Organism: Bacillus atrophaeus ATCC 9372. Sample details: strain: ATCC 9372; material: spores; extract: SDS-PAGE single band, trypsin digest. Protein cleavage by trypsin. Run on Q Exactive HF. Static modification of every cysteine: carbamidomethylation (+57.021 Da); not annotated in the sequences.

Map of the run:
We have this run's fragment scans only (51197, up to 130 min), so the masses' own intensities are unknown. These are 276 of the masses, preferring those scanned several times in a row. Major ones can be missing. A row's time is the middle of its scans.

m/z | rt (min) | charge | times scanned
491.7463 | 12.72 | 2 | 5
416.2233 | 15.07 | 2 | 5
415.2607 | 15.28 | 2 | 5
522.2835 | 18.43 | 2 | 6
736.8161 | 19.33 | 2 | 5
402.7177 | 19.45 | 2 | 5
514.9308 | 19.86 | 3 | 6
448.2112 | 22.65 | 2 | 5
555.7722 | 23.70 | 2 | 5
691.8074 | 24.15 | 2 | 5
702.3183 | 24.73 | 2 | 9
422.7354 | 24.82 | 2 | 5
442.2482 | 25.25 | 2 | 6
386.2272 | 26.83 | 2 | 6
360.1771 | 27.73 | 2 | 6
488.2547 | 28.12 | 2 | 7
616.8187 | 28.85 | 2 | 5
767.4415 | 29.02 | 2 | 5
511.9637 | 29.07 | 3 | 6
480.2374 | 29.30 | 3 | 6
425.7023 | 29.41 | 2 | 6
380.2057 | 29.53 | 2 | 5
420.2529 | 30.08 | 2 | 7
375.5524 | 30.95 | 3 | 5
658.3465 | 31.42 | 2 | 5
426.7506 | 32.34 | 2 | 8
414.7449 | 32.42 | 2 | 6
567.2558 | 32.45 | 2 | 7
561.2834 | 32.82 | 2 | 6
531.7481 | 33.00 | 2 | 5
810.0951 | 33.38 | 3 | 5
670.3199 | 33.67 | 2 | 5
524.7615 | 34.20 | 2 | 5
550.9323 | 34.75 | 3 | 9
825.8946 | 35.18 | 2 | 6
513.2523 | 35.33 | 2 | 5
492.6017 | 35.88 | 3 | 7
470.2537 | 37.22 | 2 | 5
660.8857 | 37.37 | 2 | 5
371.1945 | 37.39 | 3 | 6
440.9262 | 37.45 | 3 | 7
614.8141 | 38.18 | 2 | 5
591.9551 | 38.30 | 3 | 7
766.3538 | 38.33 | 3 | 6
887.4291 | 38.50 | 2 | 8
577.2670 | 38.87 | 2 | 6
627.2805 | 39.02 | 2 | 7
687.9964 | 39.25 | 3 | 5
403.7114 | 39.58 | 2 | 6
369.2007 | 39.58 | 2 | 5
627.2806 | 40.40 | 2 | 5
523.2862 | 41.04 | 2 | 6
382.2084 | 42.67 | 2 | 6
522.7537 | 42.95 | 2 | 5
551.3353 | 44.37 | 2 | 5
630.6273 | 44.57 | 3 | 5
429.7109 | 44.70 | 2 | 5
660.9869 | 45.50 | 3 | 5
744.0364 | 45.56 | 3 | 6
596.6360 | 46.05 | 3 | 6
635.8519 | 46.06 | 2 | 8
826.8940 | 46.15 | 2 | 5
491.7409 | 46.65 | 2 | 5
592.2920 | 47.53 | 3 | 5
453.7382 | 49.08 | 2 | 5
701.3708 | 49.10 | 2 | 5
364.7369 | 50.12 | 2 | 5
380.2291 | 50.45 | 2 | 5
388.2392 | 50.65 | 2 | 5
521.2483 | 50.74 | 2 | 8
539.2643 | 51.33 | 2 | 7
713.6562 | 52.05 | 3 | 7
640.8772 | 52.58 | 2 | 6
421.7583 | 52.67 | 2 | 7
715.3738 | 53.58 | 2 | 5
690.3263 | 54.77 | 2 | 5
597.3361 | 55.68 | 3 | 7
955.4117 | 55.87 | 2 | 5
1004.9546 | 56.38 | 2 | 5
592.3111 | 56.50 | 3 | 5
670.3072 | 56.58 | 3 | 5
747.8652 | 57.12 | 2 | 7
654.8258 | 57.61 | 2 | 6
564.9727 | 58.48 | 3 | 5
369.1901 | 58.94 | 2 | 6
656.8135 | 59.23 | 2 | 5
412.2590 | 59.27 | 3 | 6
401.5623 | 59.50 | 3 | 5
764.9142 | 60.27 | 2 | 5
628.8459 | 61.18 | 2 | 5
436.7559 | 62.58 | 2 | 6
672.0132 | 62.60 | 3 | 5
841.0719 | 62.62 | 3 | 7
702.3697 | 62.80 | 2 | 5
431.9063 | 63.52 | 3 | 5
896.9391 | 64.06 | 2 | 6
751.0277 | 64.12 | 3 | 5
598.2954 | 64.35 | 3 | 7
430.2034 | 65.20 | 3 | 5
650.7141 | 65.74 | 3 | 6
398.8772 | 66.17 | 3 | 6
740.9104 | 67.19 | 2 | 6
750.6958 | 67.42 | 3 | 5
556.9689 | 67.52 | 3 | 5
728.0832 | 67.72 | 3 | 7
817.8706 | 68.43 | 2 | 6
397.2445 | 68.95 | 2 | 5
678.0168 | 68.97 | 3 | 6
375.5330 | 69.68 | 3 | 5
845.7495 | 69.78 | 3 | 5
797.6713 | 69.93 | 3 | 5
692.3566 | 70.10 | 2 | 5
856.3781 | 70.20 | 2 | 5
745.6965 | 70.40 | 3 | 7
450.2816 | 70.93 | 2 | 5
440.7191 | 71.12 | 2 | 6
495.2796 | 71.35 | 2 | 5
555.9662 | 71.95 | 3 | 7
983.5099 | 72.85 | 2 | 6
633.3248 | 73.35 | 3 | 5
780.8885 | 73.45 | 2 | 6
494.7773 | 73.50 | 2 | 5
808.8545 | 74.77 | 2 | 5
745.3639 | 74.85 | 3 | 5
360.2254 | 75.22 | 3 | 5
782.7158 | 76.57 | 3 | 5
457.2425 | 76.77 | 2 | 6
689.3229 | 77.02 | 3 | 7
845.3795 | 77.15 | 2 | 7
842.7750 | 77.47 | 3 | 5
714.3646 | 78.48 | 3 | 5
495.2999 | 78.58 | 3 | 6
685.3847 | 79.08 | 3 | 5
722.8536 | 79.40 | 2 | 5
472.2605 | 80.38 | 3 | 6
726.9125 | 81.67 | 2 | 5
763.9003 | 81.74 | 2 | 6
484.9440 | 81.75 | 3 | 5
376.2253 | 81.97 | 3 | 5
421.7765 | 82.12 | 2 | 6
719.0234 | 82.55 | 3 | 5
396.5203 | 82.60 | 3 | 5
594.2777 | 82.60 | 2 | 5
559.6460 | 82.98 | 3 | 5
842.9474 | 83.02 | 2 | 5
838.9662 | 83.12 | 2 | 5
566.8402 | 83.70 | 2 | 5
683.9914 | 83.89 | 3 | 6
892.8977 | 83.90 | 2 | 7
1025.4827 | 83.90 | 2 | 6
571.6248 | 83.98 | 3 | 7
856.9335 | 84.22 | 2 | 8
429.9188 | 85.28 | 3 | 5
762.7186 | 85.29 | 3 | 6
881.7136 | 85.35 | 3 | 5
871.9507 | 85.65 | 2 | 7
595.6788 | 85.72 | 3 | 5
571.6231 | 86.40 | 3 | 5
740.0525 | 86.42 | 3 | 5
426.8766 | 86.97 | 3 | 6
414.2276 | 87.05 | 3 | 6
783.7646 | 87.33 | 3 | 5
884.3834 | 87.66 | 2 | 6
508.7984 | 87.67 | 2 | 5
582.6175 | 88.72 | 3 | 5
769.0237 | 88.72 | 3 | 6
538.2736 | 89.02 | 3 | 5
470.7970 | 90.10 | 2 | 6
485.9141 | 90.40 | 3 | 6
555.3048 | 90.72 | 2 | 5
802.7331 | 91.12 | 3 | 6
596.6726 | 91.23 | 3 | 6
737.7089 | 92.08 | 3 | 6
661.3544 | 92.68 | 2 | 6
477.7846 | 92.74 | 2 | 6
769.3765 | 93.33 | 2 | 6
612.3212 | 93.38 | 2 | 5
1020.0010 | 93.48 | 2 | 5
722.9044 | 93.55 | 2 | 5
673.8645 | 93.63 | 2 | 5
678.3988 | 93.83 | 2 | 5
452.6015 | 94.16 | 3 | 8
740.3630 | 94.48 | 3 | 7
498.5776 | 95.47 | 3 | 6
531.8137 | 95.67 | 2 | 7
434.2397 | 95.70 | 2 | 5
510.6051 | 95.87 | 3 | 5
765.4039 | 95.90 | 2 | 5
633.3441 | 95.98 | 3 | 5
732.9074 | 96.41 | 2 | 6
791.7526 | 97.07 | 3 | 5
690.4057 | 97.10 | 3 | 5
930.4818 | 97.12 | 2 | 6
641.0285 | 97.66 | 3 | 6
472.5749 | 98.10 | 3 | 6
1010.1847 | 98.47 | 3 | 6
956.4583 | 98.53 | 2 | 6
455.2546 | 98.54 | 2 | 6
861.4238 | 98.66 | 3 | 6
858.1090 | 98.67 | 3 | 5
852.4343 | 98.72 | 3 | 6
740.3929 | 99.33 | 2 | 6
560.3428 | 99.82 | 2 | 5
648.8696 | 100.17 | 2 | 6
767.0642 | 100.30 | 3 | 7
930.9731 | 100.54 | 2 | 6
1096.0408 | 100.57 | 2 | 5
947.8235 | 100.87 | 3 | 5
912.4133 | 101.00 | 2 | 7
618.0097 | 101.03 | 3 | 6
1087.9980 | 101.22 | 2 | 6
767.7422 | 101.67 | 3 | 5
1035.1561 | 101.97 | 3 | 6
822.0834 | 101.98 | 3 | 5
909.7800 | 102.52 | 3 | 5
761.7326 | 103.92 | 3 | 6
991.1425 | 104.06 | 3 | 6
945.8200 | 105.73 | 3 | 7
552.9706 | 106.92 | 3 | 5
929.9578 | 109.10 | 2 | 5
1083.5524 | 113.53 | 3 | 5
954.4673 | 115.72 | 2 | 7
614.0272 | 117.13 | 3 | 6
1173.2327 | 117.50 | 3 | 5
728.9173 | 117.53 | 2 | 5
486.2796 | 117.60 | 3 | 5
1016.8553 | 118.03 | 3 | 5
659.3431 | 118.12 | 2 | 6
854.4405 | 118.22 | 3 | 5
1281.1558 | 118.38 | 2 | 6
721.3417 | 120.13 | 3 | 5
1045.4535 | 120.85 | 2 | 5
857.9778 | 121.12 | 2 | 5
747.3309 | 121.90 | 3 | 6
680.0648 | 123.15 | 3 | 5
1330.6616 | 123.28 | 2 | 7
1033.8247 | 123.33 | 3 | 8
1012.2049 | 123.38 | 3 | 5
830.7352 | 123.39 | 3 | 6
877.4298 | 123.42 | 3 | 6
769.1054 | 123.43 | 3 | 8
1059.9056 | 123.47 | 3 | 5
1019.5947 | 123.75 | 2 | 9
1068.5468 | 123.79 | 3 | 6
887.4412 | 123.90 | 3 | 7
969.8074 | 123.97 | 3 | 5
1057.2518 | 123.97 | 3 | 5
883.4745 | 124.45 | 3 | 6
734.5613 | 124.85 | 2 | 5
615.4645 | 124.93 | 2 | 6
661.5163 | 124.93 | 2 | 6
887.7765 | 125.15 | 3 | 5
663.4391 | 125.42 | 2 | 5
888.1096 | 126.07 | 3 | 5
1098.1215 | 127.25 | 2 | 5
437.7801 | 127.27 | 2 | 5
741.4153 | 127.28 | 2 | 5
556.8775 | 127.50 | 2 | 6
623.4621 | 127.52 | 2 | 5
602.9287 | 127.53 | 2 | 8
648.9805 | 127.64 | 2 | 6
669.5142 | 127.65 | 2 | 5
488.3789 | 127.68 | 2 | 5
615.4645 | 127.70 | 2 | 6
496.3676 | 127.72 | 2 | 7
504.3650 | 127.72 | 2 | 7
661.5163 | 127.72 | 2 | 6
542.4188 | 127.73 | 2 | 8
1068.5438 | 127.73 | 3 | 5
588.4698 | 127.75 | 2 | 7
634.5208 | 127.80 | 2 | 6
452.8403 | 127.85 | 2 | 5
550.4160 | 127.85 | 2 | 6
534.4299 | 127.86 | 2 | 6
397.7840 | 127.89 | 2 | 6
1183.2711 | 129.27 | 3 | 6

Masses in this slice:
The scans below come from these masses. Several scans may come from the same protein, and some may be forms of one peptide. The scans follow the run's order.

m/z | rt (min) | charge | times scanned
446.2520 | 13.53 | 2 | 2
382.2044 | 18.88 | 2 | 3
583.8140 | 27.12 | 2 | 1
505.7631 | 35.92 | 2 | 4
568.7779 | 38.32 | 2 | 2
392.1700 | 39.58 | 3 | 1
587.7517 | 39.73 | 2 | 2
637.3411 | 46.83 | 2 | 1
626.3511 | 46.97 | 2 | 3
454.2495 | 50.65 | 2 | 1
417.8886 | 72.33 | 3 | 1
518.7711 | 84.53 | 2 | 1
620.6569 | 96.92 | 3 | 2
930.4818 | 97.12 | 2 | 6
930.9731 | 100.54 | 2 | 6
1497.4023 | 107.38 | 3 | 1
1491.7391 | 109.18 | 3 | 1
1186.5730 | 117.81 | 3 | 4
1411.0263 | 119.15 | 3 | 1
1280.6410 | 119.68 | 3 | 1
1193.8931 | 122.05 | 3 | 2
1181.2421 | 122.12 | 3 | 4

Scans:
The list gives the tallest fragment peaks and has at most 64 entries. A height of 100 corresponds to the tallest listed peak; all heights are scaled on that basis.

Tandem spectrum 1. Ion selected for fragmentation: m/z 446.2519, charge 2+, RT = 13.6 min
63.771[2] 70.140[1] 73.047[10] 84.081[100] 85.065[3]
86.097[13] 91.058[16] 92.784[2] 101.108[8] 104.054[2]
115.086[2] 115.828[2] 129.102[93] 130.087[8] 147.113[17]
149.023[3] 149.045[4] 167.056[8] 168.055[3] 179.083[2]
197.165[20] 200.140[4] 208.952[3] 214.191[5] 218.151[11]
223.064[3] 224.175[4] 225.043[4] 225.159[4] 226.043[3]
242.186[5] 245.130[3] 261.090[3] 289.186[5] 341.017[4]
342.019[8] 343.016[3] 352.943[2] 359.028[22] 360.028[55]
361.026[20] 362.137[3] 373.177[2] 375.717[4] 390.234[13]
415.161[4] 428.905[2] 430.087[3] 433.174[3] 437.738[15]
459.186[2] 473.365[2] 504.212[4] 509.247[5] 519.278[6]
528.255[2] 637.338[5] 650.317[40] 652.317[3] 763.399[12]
Putative peptide: KIMETAAK [0.99]
Peaks accounted for: 147.113 [y1+] | 218.151 [y2+] | 289.186 [y3+] | 390.234 [y4+] | 519.278 [y5+] | 650.317 [y6+] | 763.399 [y7+] | 242.186 [b2+] | 129.102 [y1-H2O+] | 130.087 [y1-NH3+] | 200.140 [y2-H2O+] | 224.175 [b2-H2O+] | 225.159 [b2-NH3+] | 101.108 [a1+] | 214.191 [a2+] | 437.738 [parent-NH3++] | 362.137 [int. MET] | 433.174 [int. META] | 84.081 [Imm-K-NH3] | 86.097 [Imm-L/I] | 104.054 [Imm-M]

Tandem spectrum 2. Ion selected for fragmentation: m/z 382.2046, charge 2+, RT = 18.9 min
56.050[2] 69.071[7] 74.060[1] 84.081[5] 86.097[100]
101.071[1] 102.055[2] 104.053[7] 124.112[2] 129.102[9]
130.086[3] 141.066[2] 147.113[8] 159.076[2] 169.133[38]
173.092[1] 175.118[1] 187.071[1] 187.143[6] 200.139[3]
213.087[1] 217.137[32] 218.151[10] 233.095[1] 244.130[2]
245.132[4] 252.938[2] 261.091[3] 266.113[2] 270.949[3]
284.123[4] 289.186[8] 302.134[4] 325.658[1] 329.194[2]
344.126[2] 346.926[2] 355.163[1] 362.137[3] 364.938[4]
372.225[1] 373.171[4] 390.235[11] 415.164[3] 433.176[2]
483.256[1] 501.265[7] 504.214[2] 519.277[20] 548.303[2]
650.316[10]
Against scan 1, this peptide measures about 128.09 Da lighter. The peaks in common include scan 1's y1+, y2+, y3+, y4+, y5+ and y6+.
Putative peptide: IMETAAK [0.99]
Peaks accounted for: 147.113 [y1+] | 218.151 [y2+] | 289.186 [y3+] | 390.235 [y4+] | 519.277 [y5+] | 650.316 [y6+] | 245.132 [b2+] | 129.102 [y1-H2O+] | 130.086 [y1-NH3+] | 200.139 [y2-H2O+] | 372.225 [y4-H2O+] | 501.265 [y5-H2O+] | 217.137 [a2+] | 173.092 [int. TA] | 233.095 [int. ME-CO] | 244.130 [int. TAA] | 261.091 [int. ME] | 284.123 [int. ETA-H2O] | 302.134 [int. ETA] | 344.126 [int. MET-H2O] | 362.137 [int. MET] | 373.171 [int. ETAA] | 433.176 [int. META] | 74.060 [Imm-T] | 84.081 [Imm-K-NH3] | 86.097 [Imm-L/I] | 102.055 [Imm-E] | 104.053 [Imm-M]

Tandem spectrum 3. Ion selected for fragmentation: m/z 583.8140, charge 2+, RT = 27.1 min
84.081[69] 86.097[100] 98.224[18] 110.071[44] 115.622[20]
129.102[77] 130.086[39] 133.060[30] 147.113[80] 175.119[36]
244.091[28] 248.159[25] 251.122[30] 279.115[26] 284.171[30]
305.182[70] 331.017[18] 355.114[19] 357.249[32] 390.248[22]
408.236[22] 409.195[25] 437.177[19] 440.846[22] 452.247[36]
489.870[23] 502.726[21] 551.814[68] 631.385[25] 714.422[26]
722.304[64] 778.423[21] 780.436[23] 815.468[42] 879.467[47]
Putative peptide: SSLTM[Oxidation]QISKR [0.99]
Peaks accounted for: 175.119 [y1+] | 390.248 [y3+] | 631.385 [y5+] | 778.423 [y6+] | 879.467 [y7+] | 714.422 [y6-CH4SO+] | 815.468 [y7-CH4SO+] | 551.814 [parent-CH4SO++] | 84.081 [Imm-K-NH3] | 86.097 [Imm-L/I]

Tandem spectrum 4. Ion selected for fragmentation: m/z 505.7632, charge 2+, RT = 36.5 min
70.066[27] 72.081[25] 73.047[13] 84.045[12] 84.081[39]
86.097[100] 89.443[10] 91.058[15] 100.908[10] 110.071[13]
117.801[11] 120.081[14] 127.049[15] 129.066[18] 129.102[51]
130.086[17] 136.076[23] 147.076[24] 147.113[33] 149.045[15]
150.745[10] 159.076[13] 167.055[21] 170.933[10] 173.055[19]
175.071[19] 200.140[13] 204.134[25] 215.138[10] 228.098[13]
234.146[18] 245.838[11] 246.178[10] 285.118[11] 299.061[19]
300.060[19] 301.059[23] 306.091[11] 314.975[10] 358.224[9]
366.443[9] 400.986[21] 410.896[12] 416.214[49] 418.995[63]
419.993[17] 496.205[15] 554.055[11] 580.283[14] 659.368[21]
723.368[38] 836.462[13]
Putative peptide: SSLTM[Oxidation]QISK [0.99]
Peaks accounted for: 147.113 [y1+] | 234.146 [y2+] | 723.368 [y6+] | 836.462 [y7+] | 175.071 [b2+] | 129.102 [y1-H2O+] | 130.086 [y1-NH3+] | 659.368 [y6-CH4SO+] | 147.076 [a2+] | 84.045 [Imm-Q-NH3] | 84.081 [Imm-K-NH3] | 86.097 [Imm-L/I]

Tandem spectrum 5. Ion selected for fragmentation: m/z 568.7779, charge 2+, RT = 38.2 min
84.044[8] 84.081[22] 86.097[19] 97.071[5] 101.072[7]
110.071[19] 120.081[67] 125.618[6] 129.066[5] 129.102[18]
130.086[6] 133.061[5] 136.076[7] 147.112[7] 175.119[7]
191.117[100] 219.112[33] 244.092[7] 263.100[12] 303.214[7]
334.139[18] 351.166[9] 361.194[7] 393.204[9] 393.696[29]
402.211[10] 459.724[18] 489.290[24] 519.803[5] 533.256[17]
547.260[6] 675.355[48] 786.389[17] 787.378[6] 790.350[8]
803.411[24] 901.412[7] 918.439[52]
Putative peptide: no peptide assigned

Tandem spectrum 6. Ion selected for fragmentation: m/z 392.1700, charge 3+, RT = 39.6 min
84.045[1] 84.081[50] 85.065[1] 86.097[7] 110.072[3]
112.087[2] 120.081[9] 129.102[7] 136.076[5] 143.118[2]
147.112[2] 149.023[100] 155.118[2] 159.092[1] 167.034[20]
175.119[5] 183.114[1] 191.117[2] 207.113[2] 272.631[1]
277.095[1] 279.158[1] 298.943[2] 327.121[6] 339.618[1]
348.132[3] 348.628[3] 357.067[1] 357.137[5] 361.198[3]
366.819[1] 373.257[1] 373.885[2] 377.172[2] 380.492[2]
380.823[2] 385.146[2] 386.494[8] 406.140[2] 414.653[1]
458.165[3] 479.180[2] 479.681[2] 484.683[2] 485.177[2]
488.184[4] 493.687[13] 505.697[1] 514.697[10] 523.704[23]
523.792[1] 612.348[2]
Putative peptide: KAFDQGEWR + a calcium ion in place of two protons (+37.947 Da) (site open) [0.90]
Peaks accounted for: 175.119 [y1+] | 361.198 [y2+] | 414.653 [y6++] | 488.184 [y7++] | 523.704 [y8++] | 406.140 [y6-NH3++] | 479.180 [y7-H2O++] | 514.697 [y8-H2O++] | 183.114 [b2-NH3+] | 386.494 [parent-NH3+++] | 84.045 [Imm-E-H2O] | 84.081 [Imm-K-NH3] | 112.087 [Imm-R-NH3] | 120.081 [Imm-F] | 159.092 [Imm-W] | 479.681 [y7-H2O++ 13C]

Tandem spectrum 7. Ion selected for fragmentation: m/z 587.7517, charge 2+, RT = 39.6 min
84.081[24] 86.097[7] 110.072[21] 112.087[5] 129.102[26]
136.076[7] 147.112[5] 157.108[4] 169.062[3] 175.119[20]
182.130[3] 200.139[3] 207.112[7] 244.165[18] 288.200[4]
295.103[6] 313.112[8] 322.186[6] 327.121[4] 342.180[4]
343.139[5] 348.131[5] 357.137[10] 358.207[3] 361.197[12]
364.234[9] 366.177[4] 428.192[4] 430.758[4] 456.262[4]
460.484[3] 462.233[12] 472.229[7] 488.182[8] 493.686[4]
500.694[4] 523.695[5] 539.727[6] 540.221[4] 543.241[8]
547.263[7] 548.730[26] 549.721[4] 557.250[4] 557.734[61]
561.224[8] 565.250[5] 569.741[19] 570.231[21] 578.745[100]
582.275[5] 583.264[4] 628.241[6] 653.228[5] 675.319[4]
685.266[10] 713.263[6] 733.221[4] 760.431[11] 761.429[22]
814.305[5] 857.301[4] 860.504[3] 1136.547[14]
Putative peptide: none found

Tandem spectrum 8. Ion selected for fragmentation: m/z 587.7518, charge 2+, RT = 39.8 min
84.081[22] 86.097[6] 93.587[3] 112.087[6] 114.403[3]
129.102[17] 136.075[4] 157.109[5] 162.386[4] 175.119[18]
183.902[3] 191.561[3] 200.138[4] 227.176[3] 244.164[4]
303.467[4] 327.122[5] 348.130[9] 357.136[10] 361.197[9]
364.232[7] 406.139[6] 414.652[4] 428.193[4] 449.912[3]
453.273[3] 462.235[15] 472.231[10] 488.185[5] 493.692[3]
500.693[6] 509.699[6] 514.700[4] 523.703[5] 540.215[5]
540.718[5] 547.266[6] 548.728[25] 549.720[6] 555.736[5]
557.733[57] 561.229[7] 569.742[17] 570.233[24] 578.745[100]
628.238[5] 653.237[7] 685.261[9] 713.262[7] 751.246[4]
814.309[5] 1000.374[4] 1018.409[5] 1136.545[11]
The same neutral mass and time as scan 6, whose y2+, y6++, y7++ and y8++ recur. So it is probably the same peptide, though this scan can't settle it alone.
Putative peptide: unknown

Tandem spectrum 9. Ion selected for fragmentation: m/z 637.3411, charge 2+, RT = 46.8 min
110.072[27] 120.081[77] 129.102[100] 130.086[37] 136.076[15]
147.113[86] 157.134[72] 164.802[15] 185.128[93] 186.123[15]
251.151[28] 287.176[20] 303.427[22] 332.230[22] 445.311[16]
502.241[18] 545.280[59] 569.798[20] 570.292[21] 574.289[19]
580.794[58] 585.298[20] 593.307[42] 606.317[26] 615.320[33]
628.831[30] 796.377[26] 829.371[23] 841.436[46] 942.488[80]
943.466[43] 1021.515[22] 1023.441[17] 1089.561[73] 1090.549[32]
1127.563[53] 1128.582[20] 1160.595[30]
Putative peptide: IAFTGSTEIGKK and a sodium ion in place of a proton (+21.982 Da), position not fixed by the fragments [0.90]
Peaks accounted for: 147.113 [y1+] | 332.230 [y3+] | 445.311 [y4+] | 841.436 [y8+] | 942.488 [y9+] | 1089.561 [y10+] | 545.280 [y10++] | 1160.595 [y11+] | 580.794 [y11++] | 185.128 [b2+] | 829.371 [b8+] | 1127.563 [b11+] | 129.102 [y1-H2O+] | 130.086 [y1-NH3+] | 157.134 [a2+] | 628.831 [parent-NH3++] | 186.123 [int. GK] | 120.081 [Imm-F]

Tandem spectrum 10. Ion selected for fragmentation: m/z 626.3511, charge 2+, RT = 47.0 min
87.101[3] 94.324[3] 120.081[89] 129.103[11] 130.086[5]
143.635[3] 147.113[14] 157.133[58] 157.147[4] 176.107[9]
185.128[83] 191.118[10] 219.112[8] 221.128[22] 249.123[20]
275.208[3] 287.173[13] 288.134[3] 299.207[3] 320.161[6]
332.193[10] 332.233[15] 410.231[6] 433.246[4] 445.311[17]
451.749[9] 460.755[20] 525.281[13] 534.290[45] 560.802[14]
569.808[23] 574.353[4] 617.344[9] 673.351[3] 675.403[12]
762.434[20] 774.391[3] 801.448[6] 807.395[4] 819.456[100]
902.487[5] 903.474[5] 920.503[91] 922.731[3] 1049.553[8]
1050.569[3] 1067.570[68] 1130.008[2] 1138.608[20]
Against scan 9, this peptide measures about 21.98 Da lighter. Recurring here: scan 9's b2+, y1+ and y4+. Moved by the same mass, divided by the ion's charge: scan 9's y8+ to 819.456, y9+ to 920.503, y10+ to 1067.570, y10++ to 534.290, y11+ to 1138.608.
Putative peptide: IAFTGSTEIGKK [0.99]
Peaks accounted for: 147.113 [y1+] | 275.208 [y2+] | 445.311 [y4+] | 574.353 [y5+] | 675.403 [y6+] | 762.434 [y7+] | 819.456 [y8+] | 410.231 [y8++] | 920.503 [y9+] | 460.755 [y9++] | 1067.570 [y10+] | 534.290 [y10++] | 1138.608 [y11+] | 569.808 [y11++] | 185.128 [b2+] | 332.193 [b3+] | 433.246 [b4+] | 129.103 [y1-H2O+] | 130.086 [y1-NH3+] | 801.448 [y8-H2O+] | 902.487 [y9-H2O+] | 903.474 [y9-NH3+] | 451.749 [y9-H2O++] | 1049.553 [y10-H2O+] | 525.281 [y10-H2O++] | 560.802 [y11-H2O++] | 157.133 [a2+] | 617.344 [parent-H2O++] | 191.118 [int. AF-CO] | 219.112 [int. AF] | 221.128 [int. FT-CO] | 249.123 [int. FT] | 299.207 [int. IGK] | 320.161 [int. AFT] | 120.081 [Imm-F]

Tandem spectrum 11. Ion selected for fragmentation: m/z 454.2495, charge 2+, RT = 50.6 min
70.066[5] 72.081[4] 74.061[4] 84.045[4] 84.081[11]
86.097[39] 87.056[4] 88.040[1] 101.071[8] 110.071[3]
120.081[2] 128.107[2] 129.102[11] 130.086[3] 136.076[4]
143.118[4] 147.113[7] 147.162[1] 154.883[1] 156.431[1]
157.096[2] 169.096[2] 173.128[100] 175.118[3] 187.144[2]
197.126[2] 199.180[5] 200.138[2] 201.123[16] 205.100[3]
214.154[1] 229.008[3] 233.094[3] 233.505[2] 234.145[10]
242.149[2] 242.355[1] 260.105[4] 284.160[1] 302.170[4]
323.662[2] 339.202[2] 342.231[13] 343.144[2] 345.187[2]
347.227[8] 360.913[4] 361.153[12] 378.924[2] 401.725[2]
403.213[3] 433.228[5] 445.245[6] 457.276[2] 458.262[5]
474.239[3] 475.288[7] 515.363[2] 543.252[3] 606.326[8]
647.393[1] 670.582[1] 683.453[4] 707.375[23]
Putative peptide: SLTMQISK [0.99]
Peaks accounted for: 147.113 [y1+] | 234.145 [y2+] | 347.227 [y3+] | 475.288 [y4+] | 606.326 [y5+] | 707.375 [y6+] | 201.123 [b2+] | 302.170 [b3+] | 129.102 [y1-H2O+] | 130.086 [y1-NH3+] | 457.276 [y4-H2O+] | 458.262 [y4-NH3+] | 345.187 [y6-H2O++] | 401.725 [y7-H2O++] | 284.160 [b3-H2O+] | 173.128 [a2+] | 445.245 [parent-H2O++] | 205.100 [int. TM-CO] | 214.154 [int. QI-CO] | 233.094 [int. TM] | 242.149 [int. QI] | 260.105 [int. MQ] | 343.144 [int. TMQ-H2O] | 361.153 [int. TMQ] | 474.239 [int. LTMQ] | 74.061 [Imm-T] | 84.045 [Imm-Q-NH3] | 84.081 [Imm-K-NH3] | 86.097 [Imm-L/I] | 101.071 [Imm-Q]

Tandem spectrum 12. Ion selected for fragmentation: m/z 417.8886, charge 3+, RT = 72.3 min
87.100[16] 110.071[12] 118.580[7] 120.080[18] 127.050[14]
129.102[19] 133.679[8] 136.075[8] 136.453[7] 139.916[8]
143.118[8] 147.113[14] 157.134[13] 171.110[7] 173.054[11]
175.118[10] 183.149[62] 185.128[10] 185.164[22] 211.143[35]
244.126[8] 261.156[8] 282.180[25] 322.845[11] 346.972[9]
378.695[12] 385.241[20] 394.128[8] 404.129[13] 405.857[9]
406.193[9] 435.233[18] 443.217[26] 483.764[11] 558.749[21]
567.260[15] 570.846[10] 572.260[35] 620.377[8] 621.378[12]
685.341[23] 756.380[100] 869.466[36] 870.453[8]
Putative peptide: GDIPLAIEHMR [0.99]
Peaks accounted for: 175.118 [y1+] | 443.217 [y3+] | 572.260 [y4+] | 685.341 [y5+] | 756.380 [y6+] | 378.695 [y6++] | 869.466 [y7+] | 435.233 [y7++] | 483.764 [y8++] | 322.845 [y8+++] | 173.054 [b2+] | 282.180 [int. PLA] | 110.071 [Imm-H]

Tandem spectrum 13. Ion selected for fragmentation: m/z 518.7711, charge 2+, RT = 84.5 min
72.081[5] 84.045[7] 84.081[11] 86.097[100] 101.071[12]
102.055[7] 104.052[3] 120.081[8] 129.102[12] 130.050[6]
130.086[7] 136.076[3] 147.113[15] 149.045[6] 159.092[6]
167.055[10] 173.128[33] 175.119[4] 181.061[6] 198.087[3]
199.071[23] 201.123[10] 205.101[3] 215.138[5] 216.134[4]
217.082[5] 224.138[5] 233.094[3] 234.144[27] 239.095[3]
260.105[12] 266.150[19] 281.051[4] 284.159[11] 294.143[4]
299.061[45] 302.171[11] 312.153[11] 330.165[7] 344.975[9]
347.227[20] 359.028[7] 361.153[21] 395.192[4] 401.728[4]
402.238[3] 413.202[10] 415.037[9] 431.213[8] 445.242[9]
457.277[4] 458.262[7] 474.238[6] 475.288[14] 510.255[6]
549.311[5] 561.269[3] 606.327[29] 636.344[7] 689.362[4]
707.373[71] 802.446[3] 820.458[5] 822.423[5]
Compared with scan 11, this peptide measures about 129.04 Da heavier. Shared peaks include scan 11's y1+, y2+, y3+, y4+, y5+ and y6+. Shifted by that mass: scan 11's b2+ to 330.165 (b3+ here), b3+ to 431.213 (b4+ here).
Putative peptide: [Acetyl]-SSLTMQISK [0.99]
Peaks accounted for: 147.113 [y1+] | 234.144 [y2+] | 347.227 [y3+] | 475.288 [y4+] | 606.327 [y5+] | 707.373 [y6+] | 820.458 [y7+] | 130.050 [b1+] | 217.082 [b2+] | 330.165 [b3+] | 431.213 [b4+] | 129.102 [y1-H2O+] | 130.086 [y1-NH3+] | 216.134 [y2-H2O+] | 457.277 [y4-H2O+] | 458.262 [y4-NH3+] | 689.362 [y6-H2O+] | 802.446 [y7-H2O+] | 401.728 [y7-H2O++] | 445.242 [y8-H2O++] | 199.071 [b2-H2O+] | 312.153 [b3-H2O+] | 413.202 [b4-H2O+] | 102.055 [a1+] | 302.171 [a3+] | 510.255 [parent-NH3++] | 173.128 [int. SL-CO] | 201.123 [int. SL] | 205.101 [int. TM-CO] | 215.138 [int. LT] | 233.094 [int. TM] | 260.105 [int. MQ] | 361.153 [int. TMQ] | 474.238 [int. LTMQ] | 84.045 [Imm-Q-NH3] | 84.081 [Imm-K-NH3] | 86.097 [Imm-L/I] | 101.071 [Imm-Q] | 104.052 [Imm-M]

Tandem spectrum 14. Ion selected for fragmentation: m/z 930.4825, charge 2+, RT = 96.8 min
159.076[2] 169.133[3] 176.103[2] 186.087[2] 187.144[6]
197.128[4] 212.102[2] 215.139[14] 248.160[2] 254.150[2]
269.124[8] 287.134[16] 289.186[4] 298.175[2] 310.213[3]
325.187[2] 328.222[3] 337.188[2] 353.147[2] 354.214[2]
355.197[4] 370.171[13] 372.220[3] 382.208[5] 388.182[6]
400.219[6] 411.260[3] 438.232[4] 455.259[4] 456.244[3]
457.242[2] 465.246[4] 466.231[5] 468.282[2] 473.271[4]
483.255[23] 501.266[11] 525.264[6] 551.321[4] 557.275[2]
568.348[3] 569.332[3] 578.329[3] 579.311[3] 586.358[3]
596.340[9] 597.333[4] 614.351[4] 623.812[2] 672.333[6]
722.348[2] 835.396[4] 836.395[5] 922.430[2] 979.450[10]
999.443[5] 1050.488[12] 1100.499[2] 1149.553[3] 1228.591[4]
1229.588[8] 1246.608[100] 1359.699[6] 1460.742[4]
Putative peptide: ITGQTIPVAGSYFNYTK [0.99]
Peaks accounted for: 248.160 [y2+] | 525.264 [y4+] | 672.333 [y5+] | 835.396 [y6+] | 922.430 [y7+] | 979.450 [y8+] | 1050.488 [y9+] | 1149.553 [y10+] | 1246.608 [y11+] | 623.812 [y11++] | 1359.699 [y12+] | 1460.742 [y13+] | 215.139 [b2+] | 400.219 [b4+] | 501.266 [b5+] | 614.351 [b6+] | 1228.591 [y11-H2O+] | 1229.588 [y11-NH3+] | 197.128 [b2-H2O+] | 254.150 [b3-H2O+] | 382.208 [b4-H2O+] | 483.255 [b5-H2O+] | 596.340 [b6-H2O+] | 187.144 [a2+] | 473.271 [a5+] | 586.358 [a6+] | 159.076 [int. TG] | 186.087 [int. GQ] | 269.124 [int. TGQ-H2O] | 287.134 [int. TGQ] | 310.213 [int. IPV] | 325.187 [int. PVAG] | 388.182 [int. TGQT] | 411.260 [int. TIPV]

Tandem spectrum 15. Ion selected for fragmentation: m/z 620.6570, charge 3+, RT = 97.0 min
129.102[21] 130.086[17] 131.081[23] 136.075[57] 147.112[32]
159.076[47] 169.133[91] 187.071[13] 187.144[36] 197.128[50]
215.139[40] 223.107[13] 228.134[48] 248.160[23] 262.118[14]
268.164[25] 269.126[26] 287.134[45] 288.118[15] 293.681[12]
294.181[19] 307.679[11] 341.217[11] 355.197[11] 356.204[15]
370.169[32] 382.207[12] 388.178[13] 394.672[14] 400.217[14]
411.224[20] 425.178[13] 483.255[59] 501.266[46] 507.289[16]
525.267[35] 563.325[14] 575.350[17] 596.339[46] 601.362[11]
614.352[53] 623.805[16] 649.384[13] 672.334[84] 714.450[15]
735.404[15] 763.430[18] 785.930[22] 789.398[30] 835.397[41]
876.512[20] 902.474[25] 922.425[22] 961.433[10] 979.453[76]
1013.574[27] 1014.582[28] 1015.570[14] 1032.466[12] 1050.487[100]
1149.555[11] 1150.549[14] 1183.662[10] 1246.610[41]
Same neutral mass as scan 14, at another charge and at about the same time. Shared peaks include that scan's y5+, y6+, y7+, y8+, y9+, y10+, y11+ and y11++.
Putative peptide: ITGQTIPVAGSYFNYTK [0.99]
Peaks accounted for: 147.112 [y1+] | 248.160 [y2+] | 411.224 [y3+] | 525.267 [y4+] | 672.334 [y5+] | 835.397 [y6+] | 922.425 [y7+] | 979.453 [y8+] | 1050.487 [y9+] | 1149.555 [y10+] | 1246.610 [y11+] | 623.805 [y11++] | 215.139 [b2+] | 400.217 [b4+] | 501.266 [b5+] | 614.352 [b6+] | 129.102 [y1-H2O+] | 130.086 [y1-NH3+] | 961.433 [y8-H2O+] | 197.128 [b2-H2O+] | 382.207 [b4-H2O+] | 483.255 [b5-H2O+] | 596.339 [b6-H2O+] | 187.144 [a2+] | 228.134 [int. VAG] | 262.118 [int. FN] | 268.164 [int. PVA] | 269.126 [int. TGQ-H2O] | 287.134 [int. TGQ] | 425.178 [int. YFN] | 136.075 [Imm-Y] | 1150.549 [y10+ 13C]
Looks chimeric with: TGETGDIAVHLSTPALFK (3+), giving 159.076 [b2+] | 288.118 [b3+] | 294.181 [y2+] | 575.350 [y5+] | 763.430 [y7+] | 876.512 [y8+] | 1013.574 [y9+]

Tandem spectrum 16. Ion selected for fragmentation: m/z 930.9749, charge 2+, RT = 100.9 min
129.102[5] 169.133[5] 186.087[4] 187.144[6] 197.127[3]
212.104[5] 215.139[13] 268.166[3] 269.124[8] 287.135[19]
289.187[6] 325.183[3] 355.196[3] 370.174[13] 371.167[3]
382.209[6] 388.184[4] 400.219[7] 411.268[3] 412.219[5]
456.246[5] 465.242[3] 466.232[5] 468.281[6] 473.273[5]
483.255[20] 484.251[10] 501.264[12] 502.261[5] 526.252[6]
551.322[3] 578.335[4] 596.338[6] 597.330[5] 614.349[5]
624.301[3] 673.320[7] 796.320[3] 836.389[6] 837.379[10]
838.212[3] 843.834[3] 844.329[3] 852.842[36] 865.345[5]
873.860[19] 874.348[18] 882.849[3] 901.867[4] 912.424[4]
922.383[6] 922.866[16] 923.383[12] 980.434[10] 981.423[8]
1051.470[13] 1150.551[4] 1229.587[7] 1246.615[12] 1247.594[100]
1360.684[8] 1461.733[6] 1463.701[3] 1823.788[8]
Against scan 14, this peptide measures about 0.98 Da heavier. The peaks in common include that scan's b2+, b4+, b5+ and b6+. Shifted by that mass: scan 14's y4+ to 526.252, y5+ to 673.320, y6+ to 836.389, y8+ to 980.434, y9+ to 1051.470.
Putative peptide: ITGQTIPVAGSYFN[Deamidated]YTK [0.90]
Peaks accounted for: 526.252 [y4+] | 673.320 [y5+] | 836.389 [y6+] | 980.434 [y8+] | 1051.470 [y9+] | 1150.551 [y10+] | 1247.594 [y11+] | 624.301 [y11++] | 1360.684 [y12+] | 1461.733 [y13+] | 215.139 [b2+] | 400.219 [b4+] | 501.264 [b5+] | 614.349 [b6+] | 129.102 [y1-H2O+] | 1229.587 [y11-H2O+] | 197.127 [b2-H2O+] | 382.209 [b4-H2O+] | 483.255 [b5-H2O+] | 596.338 [b6-H2O+] | 597.330 [b6-NH3+] | 187.144 [a2+] | 473.273 [a5+] | 186.087 [int. GQ] | 268.166 [int. PVA] | 269.124 [int. TGQ-H2O] | 287.135 [int. TGQ] | 388.184 [int. TGQT] | 412.219 [int. PVAGS]

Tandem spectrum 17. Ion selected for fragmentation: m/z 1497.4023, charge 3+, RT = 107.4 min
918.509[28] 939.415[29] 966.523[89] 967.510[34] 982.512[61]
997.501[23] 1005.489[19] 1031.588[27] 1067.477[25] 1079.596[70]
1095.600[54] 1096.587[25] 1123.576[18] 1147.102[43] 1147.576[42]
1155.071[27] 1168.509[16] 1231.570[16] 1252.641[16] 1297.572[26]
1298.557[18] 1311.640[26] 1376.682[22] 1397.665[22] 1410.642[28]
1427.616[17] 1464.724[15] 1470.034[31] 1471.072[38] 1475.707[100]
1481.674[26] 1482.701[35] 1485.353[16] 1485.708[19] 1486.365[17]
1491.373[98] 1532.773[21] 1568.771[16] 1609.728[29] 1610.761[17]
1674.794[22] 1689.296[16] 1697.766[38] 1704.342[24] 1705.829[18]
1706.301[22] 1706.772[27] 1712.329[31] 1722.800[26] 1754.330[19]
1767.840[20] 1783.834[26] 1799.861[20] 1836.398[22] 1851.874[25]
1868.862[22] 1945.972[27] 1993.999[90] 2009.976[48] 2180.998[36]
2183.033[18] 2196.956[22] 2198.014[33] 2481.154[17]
Putative peptide: LADLMEEHQTELAQLETLDNGKPISETTNGDIPLAIEHM[Oxidation]R selected as M+1 [0.85]
Peaks accounted for: 982.512 [y8+] | 1095.600 [y9+] | 1482.701 [y13+] | 1799.861 [y16+] | 2009.976 [y18+] | 1005.489 [y18++] | 1155.071 [y21++] | 939.415 [b8+] | 1067.477 [b9+] | 1168.509 [b10+] | 1297.572 [b11+] | 1410.642 [b12+] | 1481.674 [b13+] | 1609.728 [b14+] | 1722.800 [b15+] | 1851.874 [b16+] | 2180.998 [b19+] | 1697.766 [b31++] | 1754.330 [b32++] | 918.509 [y8-CH4SO+] | 1031.588 [y9-CH4SO+] | 1464.724 [y13-H2O+] | 1945.972 [y18-CH4SO+] | 1705.829 [b15-NH3+] | 1231.570 [b22-H2O++] | 1689.296 [b31-NH3++] | 1491.373 [parent-NH3+++]

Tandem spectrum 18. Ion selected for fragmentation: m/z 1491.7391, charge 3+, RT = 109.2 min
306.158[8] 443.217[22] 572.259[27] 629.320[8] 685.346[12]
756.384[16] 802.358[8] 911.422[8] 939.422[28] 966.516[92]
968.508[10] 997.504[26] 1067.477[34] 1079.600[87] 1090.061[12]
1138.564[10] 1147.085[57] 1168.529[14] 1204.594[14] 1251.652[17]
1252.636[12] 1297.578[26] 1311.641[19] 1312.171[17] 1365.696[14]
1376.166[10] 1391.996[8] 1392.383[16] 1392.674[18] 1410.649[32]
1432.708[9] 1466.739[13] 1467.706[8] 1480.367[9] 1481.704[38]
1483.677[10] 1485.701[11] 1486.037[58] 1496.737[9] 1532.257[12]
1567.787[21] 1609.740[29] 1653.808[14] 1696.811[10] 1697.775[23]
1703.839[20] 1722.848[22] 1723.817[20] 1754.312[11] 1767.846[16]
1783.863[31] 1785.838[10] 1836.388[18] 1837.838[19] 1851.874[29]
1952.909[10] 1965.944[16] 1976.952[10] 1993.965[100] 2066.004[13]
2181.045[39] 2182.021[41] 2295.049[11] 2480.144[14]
Relative to scan 12, this peptide measures about 3221.55 Da heavier. Recurring here: scan 12's y3+, y4+, y5+ and y6+.
Putative peptide: LADLMEEHQTELAQLETLDNGKPISETTNGDIPLAIEHMR [0.99]
Peaks accounted for: 306.158 [y2+] | 443.217 [y3+] | 572.259 [y4+] | 685.346 [y5+] | 756.384 [y6+] | 966.516 [y8+] | 1079.600 [y9+] | 1251.652 [y11+] | 1365.696 [y12+] | 1466.739 [y13+] | 1567.787 [y14+] | 1696.811 [y15+] | 1783.863 [y16+] | 1993.965 [y18+] | 997.504 [y18++] | 1090.061 [y20++] | 1147.085 [y21++] | 1204.594 [y22++] | 1311.641 [y24++] | 1376.166 [y25++] | 1432.708 [y26++] | 1496.737 [y27++] | 1532.257 [y28++] | 1703.839 [y31++] | 1836.388 [y33++] | 802.358 [b7+] | 939.422 [b8+] | 1067.477 [b9+] | 1168.529 [b10+] | 1297.578 [b11+] | 1410.649 [b12+] | 1481.704 [b13+] | 1609.740 [b14+] | 1722.848 [b15+] | 1851.874 [b16+] | 1952.909 [b17+] | 2066.004 [b18+] | 2181.045 [b19+] | 2295.049 [b20+] | 1697.775 [b31++] | 1754.312 [b32++] | 1976.952 [y18-NH3+] | 1138.564 [y21-NH3++] | 1252.636 [y23-NH3++] | 911.422 [a8+] | 1486.037 [parent-NH3+++]

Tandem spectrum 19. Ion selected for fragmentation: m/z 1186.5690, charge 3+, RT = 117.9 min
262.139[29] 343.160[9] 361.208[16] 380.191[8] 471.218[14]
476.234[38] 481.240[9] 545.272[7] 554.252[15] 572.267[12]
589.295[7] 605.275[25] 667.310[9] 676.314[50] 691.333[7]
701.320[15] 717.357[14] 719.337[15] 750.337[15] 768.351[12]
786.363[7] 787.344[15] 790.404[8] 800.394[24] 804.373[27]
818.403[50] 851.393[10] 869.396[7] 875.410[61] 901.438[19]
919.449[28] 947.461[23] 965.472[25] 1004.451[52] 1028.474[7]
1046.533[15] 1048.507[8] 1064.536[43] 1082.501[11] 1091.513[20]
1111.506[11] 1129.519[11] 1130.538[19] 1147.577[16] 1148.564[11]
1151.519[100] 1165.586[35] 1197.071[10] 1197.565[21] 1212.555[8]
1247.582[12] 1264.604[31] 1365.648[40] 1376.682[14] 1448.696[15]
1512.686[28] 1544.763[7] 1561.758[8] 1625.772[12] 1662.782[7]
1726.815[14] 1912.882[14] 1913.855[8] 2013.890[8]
Putative peptide: FVPSASGATFVTPNPATGETLM[Oxidation]TLFEAQAEDVDK [0.99]
Peaks accounted for: 262.139 [y2+] | 361.208 [y3+] | 476.234 [y4+] | 605.275 [y5+] | 676.314 [y6+] | 804.373 [y7+] | 875.410 [y8+] | 1004.451 [y9+] | 1151.519 [y10+] | 1264.604 [y11+] | 1365.648 [y12+] | 1512.686 [y13+] | 1625.772 [y14+] | 1726.815 [y15+] | 1912.882 [y17+] | 1091.513 [y20++] | 1197.071 [y22++] | 1247.582 [y23++] | 589.295 [b6+] | 717.357 [b8+] | 818.403 [b9+] | 965.472 [b10+] | 1064.536 [b11+] | 1165.586 [b12+] | 1376.682 [b14+] | 1544.763 [b16+] | 786.363 [y7-H2O+] | 787.344 [y7-NH3+] | 1448.696 [y13-CH4SO+] | 1082.501 [y20-H2O++] | 800.394 [b9-H2O+] | 947.461 [b10-H2O+] | 1046.533 [b11-H2O+] | 1147.577 [b12-H2O+] | 790.404 [a9+] | 343.160 [int. PSAS] | 380.191 [int. PNPA] | 471.218 [int. PSASGA] | 481.240 [int. PNPAT] | 1197.565 [y22++ 13C]

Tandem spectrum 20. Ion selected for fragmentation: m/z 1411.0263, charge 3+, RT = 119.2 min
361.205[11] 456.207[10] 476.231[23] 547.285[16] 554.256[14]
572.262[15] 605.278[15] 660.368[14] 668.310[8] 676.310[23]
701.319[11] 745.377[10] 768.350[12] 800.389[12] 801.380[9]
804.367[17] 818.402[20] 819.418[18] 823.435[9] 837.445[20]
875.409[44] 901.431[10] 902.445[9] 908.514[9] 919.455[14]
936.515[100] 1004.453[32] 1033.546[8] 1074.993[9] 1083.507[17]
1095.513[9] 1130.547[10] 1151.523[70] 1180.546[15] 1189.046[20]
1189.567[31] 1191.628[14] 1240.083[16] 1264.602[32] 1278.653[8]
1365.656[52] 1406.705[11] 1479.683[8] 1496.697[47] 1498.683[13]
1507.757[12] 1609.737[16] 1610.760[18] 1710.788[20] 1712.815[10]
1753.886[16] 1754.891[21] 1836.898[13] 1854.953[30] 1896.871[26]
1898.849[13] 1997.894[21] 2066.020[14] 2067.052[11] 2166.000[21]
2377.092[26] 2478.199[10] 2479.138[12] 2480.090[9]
Against scan 19, this peptide measures about 673.37 Da heavier. Shared peaks include that scan's y5+, y6+, y7+, y8+, y9+, y10+, y11+ and y12+.
Putative peptide: LYIDGKFVPSASGATFVTPNPATGETLMTLFEAQAEDVDK [0.99]
Peaks accounted for: 361.205 [y3+] | 476.231 [y4+] | 605.278 [y5+] | 676.310 [y6+] | 804.367 [y7+] | 875.409 [y8+] | 1004.453 [y9+] | 1151.523 [y10+] | 1264.602 [y11+] | 1365.656 [y12+] | 1496.697 [y13+] | 1609.737 [y14+] | 1710.788 [y15+] | 1896.871 [y17+] | 1997.894 [y18+] | 2166.000 [y20+] | 1083.507 [y20++] | 2377.092 [y22+] | 1189.046 [y22++] | 2478.199 [y23+] | 837.445 [b7+] | 936.515 [b8+] | 1191.628 [b11+] | 1278.653 [b12+] | 1406.705 [b14+] | 1507.757 [b15+] | 1753.886 [b17+] | 1854.953 [b18+] | 2066.020 [b20+] | 1033.546 [b20++] | 1479.683 [y13-NH3+] | 1074.993 [y20-NH3++] | 1180.546 [y22-NH3++] | 745.377 [b15-H2O++] | 819.418 [b16-NH3++] | 919.455 [b18-NH3++] | 908.514 [a8+] | 456.207 [int. PATGE] | 1754.891 [b17+ 13C]

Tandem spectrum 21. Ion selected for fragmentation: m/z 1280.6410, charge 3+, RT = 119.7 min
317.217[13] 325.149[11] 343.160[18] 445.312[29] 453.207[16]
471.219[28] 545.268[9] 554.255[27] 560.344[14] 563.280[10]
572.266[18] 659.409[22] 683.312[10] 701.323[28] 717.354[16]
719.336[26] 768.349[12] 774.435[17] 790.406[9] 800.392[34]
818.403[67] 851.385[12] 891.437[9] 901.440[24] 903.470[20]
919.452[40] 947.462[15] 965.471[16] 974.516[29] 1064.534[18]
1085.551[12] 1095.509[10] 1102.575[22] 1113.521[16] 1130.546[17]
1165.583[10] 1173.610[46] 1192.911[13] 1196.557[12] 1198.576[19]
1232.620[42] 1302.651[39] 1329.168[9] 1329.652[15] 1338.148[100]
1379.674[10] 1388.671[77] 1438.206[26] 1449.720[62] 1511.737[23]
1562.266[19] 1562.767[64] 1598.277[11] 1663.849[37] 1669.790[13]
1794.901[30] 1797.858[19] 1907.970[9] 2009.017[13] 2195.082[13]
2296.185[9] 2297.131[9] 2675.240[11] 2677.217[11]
Relative to scan 19, the neutral mass is about 282.22 Da heavier. Recurring here: that scan's b8+, b9+, b10+, b11+ and b12+. Moved by the same mass, divided by the ion's charge: that scan's y13+ to 1794.901 (y16+ here), y14+ to 1907.970 (y17+ here), y15+ to 2009.017 (y18+ here), y17+ to 2195.082 (y20+ here), y20++ to 1232.620 (y23++ here).
Putative peptide: FVPSASGATFVTPNPATGETLMTLFEAQAEDVDKAVK [0.99]
Peaks accounted for: 317.217 [y3+] | 445.312 [y4+] | 560.344 [y5+] | 659.409 [y6+] | 774.435 [y7+] | 903.470 [y8+] | 974.516 [y9+] | 1102.575 [y10+] | 1173.610 [y11+] | 1302.651 [y12+] | 1449.720 [y13+] | 1663.849 [y15+] | 1794.901 [y16+] | 1907.970 [y17+] | 2009.017 [y18+] | 2195.082 [y20+] | 1232.620 [y23++] | 1338.148 [y25++] | 1388.671 [y26++] | 1438.206 [y27++] | 1511.737 [y28++] | 1562.266 [y29++] | 717.354 [b8+] | 818.403 [b9+] | 965.471 [b10+] | 1064.534 [b11+] | 1165.583 [b12+] | 1797.858 [b35++] | 1085.551 [y10-NH3+] | 1329.168 [y25-H2O++] | 1329.652 [y25-NH3++] | 1379.674 [y26-H2O++] | 800.392 [b9-H2O+] | 947.462 [b10-H2O+] | 790.406 [a9+] | 343.160 [int. PSAS] | 471.219 [int. PSASGA] | 1562.767 [y29++ 13C]

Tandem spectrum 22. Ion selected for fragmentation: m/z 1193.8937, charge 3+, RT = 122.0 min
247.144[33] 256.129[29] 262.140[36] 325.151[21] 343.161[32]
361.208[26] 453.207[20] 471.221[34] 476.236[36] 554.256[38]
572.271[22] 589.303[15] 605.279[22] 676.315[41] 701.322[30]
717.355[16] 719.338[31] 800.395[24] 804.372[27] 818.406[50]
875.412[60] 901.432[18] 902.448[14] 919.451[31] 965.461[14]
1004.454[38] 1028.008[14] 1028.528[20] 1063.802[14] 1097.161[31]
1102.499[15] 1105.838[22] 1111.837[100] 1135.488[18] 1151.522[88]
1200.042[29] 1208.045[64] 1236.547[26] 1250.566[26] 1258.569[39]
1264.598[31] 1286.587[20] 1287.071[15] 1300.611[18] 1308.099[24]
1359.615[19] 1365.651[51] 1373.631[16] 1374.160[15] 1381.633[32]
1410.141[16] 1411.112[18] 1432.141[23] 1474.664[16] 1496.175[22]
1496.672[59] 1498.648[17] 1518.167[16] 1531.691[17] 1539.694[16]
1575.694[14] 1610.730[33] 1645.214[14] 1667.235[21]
Relative to scan 19, the neutral mass is about 21.97 Da heavier. Shared peaks include scan 19's y5+, y6+, y7+, y8+, y9+, y10+, y11+ and y12+. Shifted by that mass, divided by the ion's charge: scan 19's y20++ to 1102.499, y22++ to 1208.045, y23++ to 1258.569.
Putative peptide: FVPSASGATFVTPNPATGETLMTLFEAQAEDVDK plus a potassium ion in place of a proton (+37.956 Da), site not determined [0.90]
Peaks accounted for: 262.140 [y2+] | 361.208 [y3+] | 476.236 [y4+] | 605.279 [y5+] | 676.315 [y6+] | 804.372 [y7+] | 875.412 [y8+] | 1004.454 [y9+] | 1151.522 [y10+] | 1264.598 [y11+] | 1365.651 [y12+] | 1496.672 [y13+] | 1102.499 [y20++] | 1208.045 [y22++] | 1258.569 [y23++] | 1308.099 [y24++] | 1381.633 [y25++] | 1432.141 [y26++] | 1496.175 [y28++] | 1539.694 [y29++] | 247.144 [b2+] | 589.303 [b6+] | 717.355 [b8+] | 818.406 [b9+] | 965.461 [b10+] | 800.395 [b9-H2O+] | 256.129 [int. PSA] | 343.161 [int. PSAS] | 471.221 [int. PSASGA]

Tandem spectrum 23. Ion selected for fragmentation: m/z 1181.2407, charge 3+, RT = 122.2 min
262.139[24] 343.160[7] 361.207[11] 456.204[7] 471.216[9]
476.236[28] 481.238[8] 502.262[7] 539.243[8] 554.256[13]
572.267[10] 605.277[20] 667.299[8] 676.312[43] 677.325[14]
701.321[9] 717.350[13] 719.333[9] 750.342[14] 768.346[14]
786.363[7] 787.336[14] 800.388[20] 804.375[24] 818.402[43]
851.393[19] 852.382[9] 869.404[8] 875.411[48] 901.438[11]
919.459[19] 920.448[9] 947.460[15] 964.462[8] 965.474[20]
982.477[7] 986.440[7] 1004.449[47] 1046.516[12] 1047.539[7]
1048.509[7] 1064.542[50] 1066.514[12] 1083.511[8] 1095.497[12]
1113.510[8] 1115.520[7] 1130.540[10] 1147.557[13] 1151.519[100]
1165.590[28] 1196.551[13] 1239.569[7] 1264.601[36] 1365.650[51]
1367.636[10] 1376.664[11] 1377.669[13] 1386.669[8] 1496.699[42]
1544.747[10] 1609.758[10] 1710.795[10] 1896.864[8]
Relative to scan 19, this peptide measures about 15.98 Da lighter. The peaks in common include that scan's y5+, y6+, y7+, y8+, y9+, y10+, y11+ and y12+. Moved by the same mass, divided by the ion's charge: scan 19's y13+ to 1496.699, y14+ to 1609.758, y15+ to 1710.795, y17+ to 1896.864, y20++ to 1083.511.
Putative peptide: FVPSASGATFVTPNPATGETLMTLFEAQAEDVDK [0.99]
Peaks accounted for: 262.139 [y2+] | 361.207 [y3+] | 476.236 [y4+] | 605.277 [y5+] | 676.312 [y6+] | 804.375 [y7+] | 875.411 [y8+] | 1004.449 [y9+] | 1151.519 [y10+] | 1264.601 [y11+] | 1365.650 [y12+] | 1496.699 [y13+] | 1609.758 [y14+] | 1710.795 [y15+] | 920.448 [y16++] | 1896.864 [y17+] | 1083.511 [y20++] | 1239.569 [y23++] | 502.262 [b5+] | 717.350 [b8+] | 818.402 [b9+] | 965.474 [b10+] | 1064.542 [b11+] | 1165.590 [b12+] | 1376.664 [b14+] | 1544.747 [b16+] | 786.363 [y7-H2O+] | 787.336 [y7-NH3+] | 986.440 [y9-H2O+] | 800.388 [b9-H2O+] | 947.460 [b10-H2O+] | 1046.516 [b11-H2O+] | 1147.557 [b12-H2O+] | 343.160 [int. PSAS] | 456.204 [int. PATGE] | 471.216 [int. PSASGA] | 481.238 [int. PNPAT] | 1377.669 [b14+ 13C]

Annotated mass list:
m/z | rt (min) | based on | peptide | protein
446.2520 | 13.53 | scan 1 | KIMETAAK | Aldehyde dehydrogenase (A0ABM5LXD2)
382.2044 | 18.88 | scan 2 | IMETAAK | Aldehyde dehydrogenase (A0ABM5LXD2)
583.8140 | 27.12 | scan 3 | SSLTM[Oxidation]QISKR | Aldehyde dehydrogenase (A0ABM5LXD2)
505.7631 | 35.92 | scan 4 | SSLTM[Oxidation]QISK | Aldehyde dehydrogenase (A0ABM5LXD2)
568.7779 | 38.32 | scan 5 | no label | -
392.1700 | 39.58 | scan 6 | KAFDQGEWR and a calcium ion in place of two protons (+37.947 Da), position not fixed by the fragments | Aldehyde dehydrogenase (A0ABM5LXD2)
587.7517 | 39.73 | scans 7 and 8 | no label | -
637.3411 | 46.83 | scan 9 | IAFTGSTEIGKK plus a sodium ion in place of a proton (+21.982 Da), site not determined | Aldehyde dehydrogenase (A0ABM5LXD2)
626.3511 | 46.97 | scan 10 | IAFTGSTEIGKK | Aldehyde dehydrogenase (A0ABM5LXD2)
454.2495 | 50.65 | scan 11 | SLTMQISK | Aldehyde dehydrogenase (A0ABM5LXD2)
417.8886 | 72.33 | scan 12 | GDIPLAIEHMR | Aldehyde dehydrogenase (A0ABM5LXD2)
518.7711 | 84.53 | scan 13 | [Acetyl]-SSLTMQISK | Aldehyde dehydrogenase (A0ABM5LXD2)
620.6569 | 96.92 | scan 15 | ITGQTIPVAGSYFNYTK | Aldehyde dehydrogenase (A0ABM5LXD2)
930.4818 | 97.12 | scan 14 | ITGQTIPVAGSYFNYTK | Aldehyde dehydrogenase (A0ABM5LXD2)
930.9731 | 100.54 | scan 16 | ITGQTIPVAGSYFN[Deamidated]YTK | Aldehyde dehydrogenase (A0ABM5LXD2)
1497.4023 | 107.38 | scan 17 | LADLMEEHQTELAQLETLDNGKPISETTNGDIPLAIEHM[Oxidation]R selected as M+1 | Aldehyde dehydrogenase (A0ABM5LXD2)
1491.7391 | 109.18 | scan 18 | LADLMEEHQTELAQLETLDNGKPISETTNGDIPLAIEHMR | Aldehyde dehydrogenase (A0ABM5LXD2)
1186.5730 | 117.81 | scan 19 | FVPSASGATFVTPNPATGETLM[Oxidation]TLFEAQAEDVDK | Aldehyde dehydrogenase (A0ABM5LXD2)
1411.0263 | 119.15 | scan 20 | LYIDGKFVPSASGATFVTPNPATGETLMTLFEAQAEDVDK | Aldehyde dehydrogenase (A0ABM5LXD2)
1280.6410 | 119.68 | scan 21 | FVPSASGATFVTPNPATGETLMTLFEAQAEDVDKAVK | Aldehyde dehydrogenase (A0ABM5LXD2)
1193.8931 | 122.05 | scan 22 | FVPSASGATFVTPNPATGETLMTLFEAQAEDVDK + a potassium ion in place of a proton (+37.956 Da) (site open) | Aldehyde dehydrogenase (A0ABM5LXD2)
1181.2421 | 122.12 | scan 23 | FVPSASGATFVTPNPATGETLMTLFEAQAEDVDK | Aldehyde dehydrogenase (A0ABM5LXD2)

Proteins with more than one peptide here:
- Scans 1, 2, 3, 4, 6, 9, 10, 11, 12, 13, 14, 15, 16, 17, 18, 19, 20, 21, 22 and 23: 13 peptides of Aldehyde dehydrogenase (BATR1942_08325, A0ABM5LXD2). These scans cover residues 2-11, 22-64, 68-76, 90-129, 138-154 and 240-258 of its 495 residues.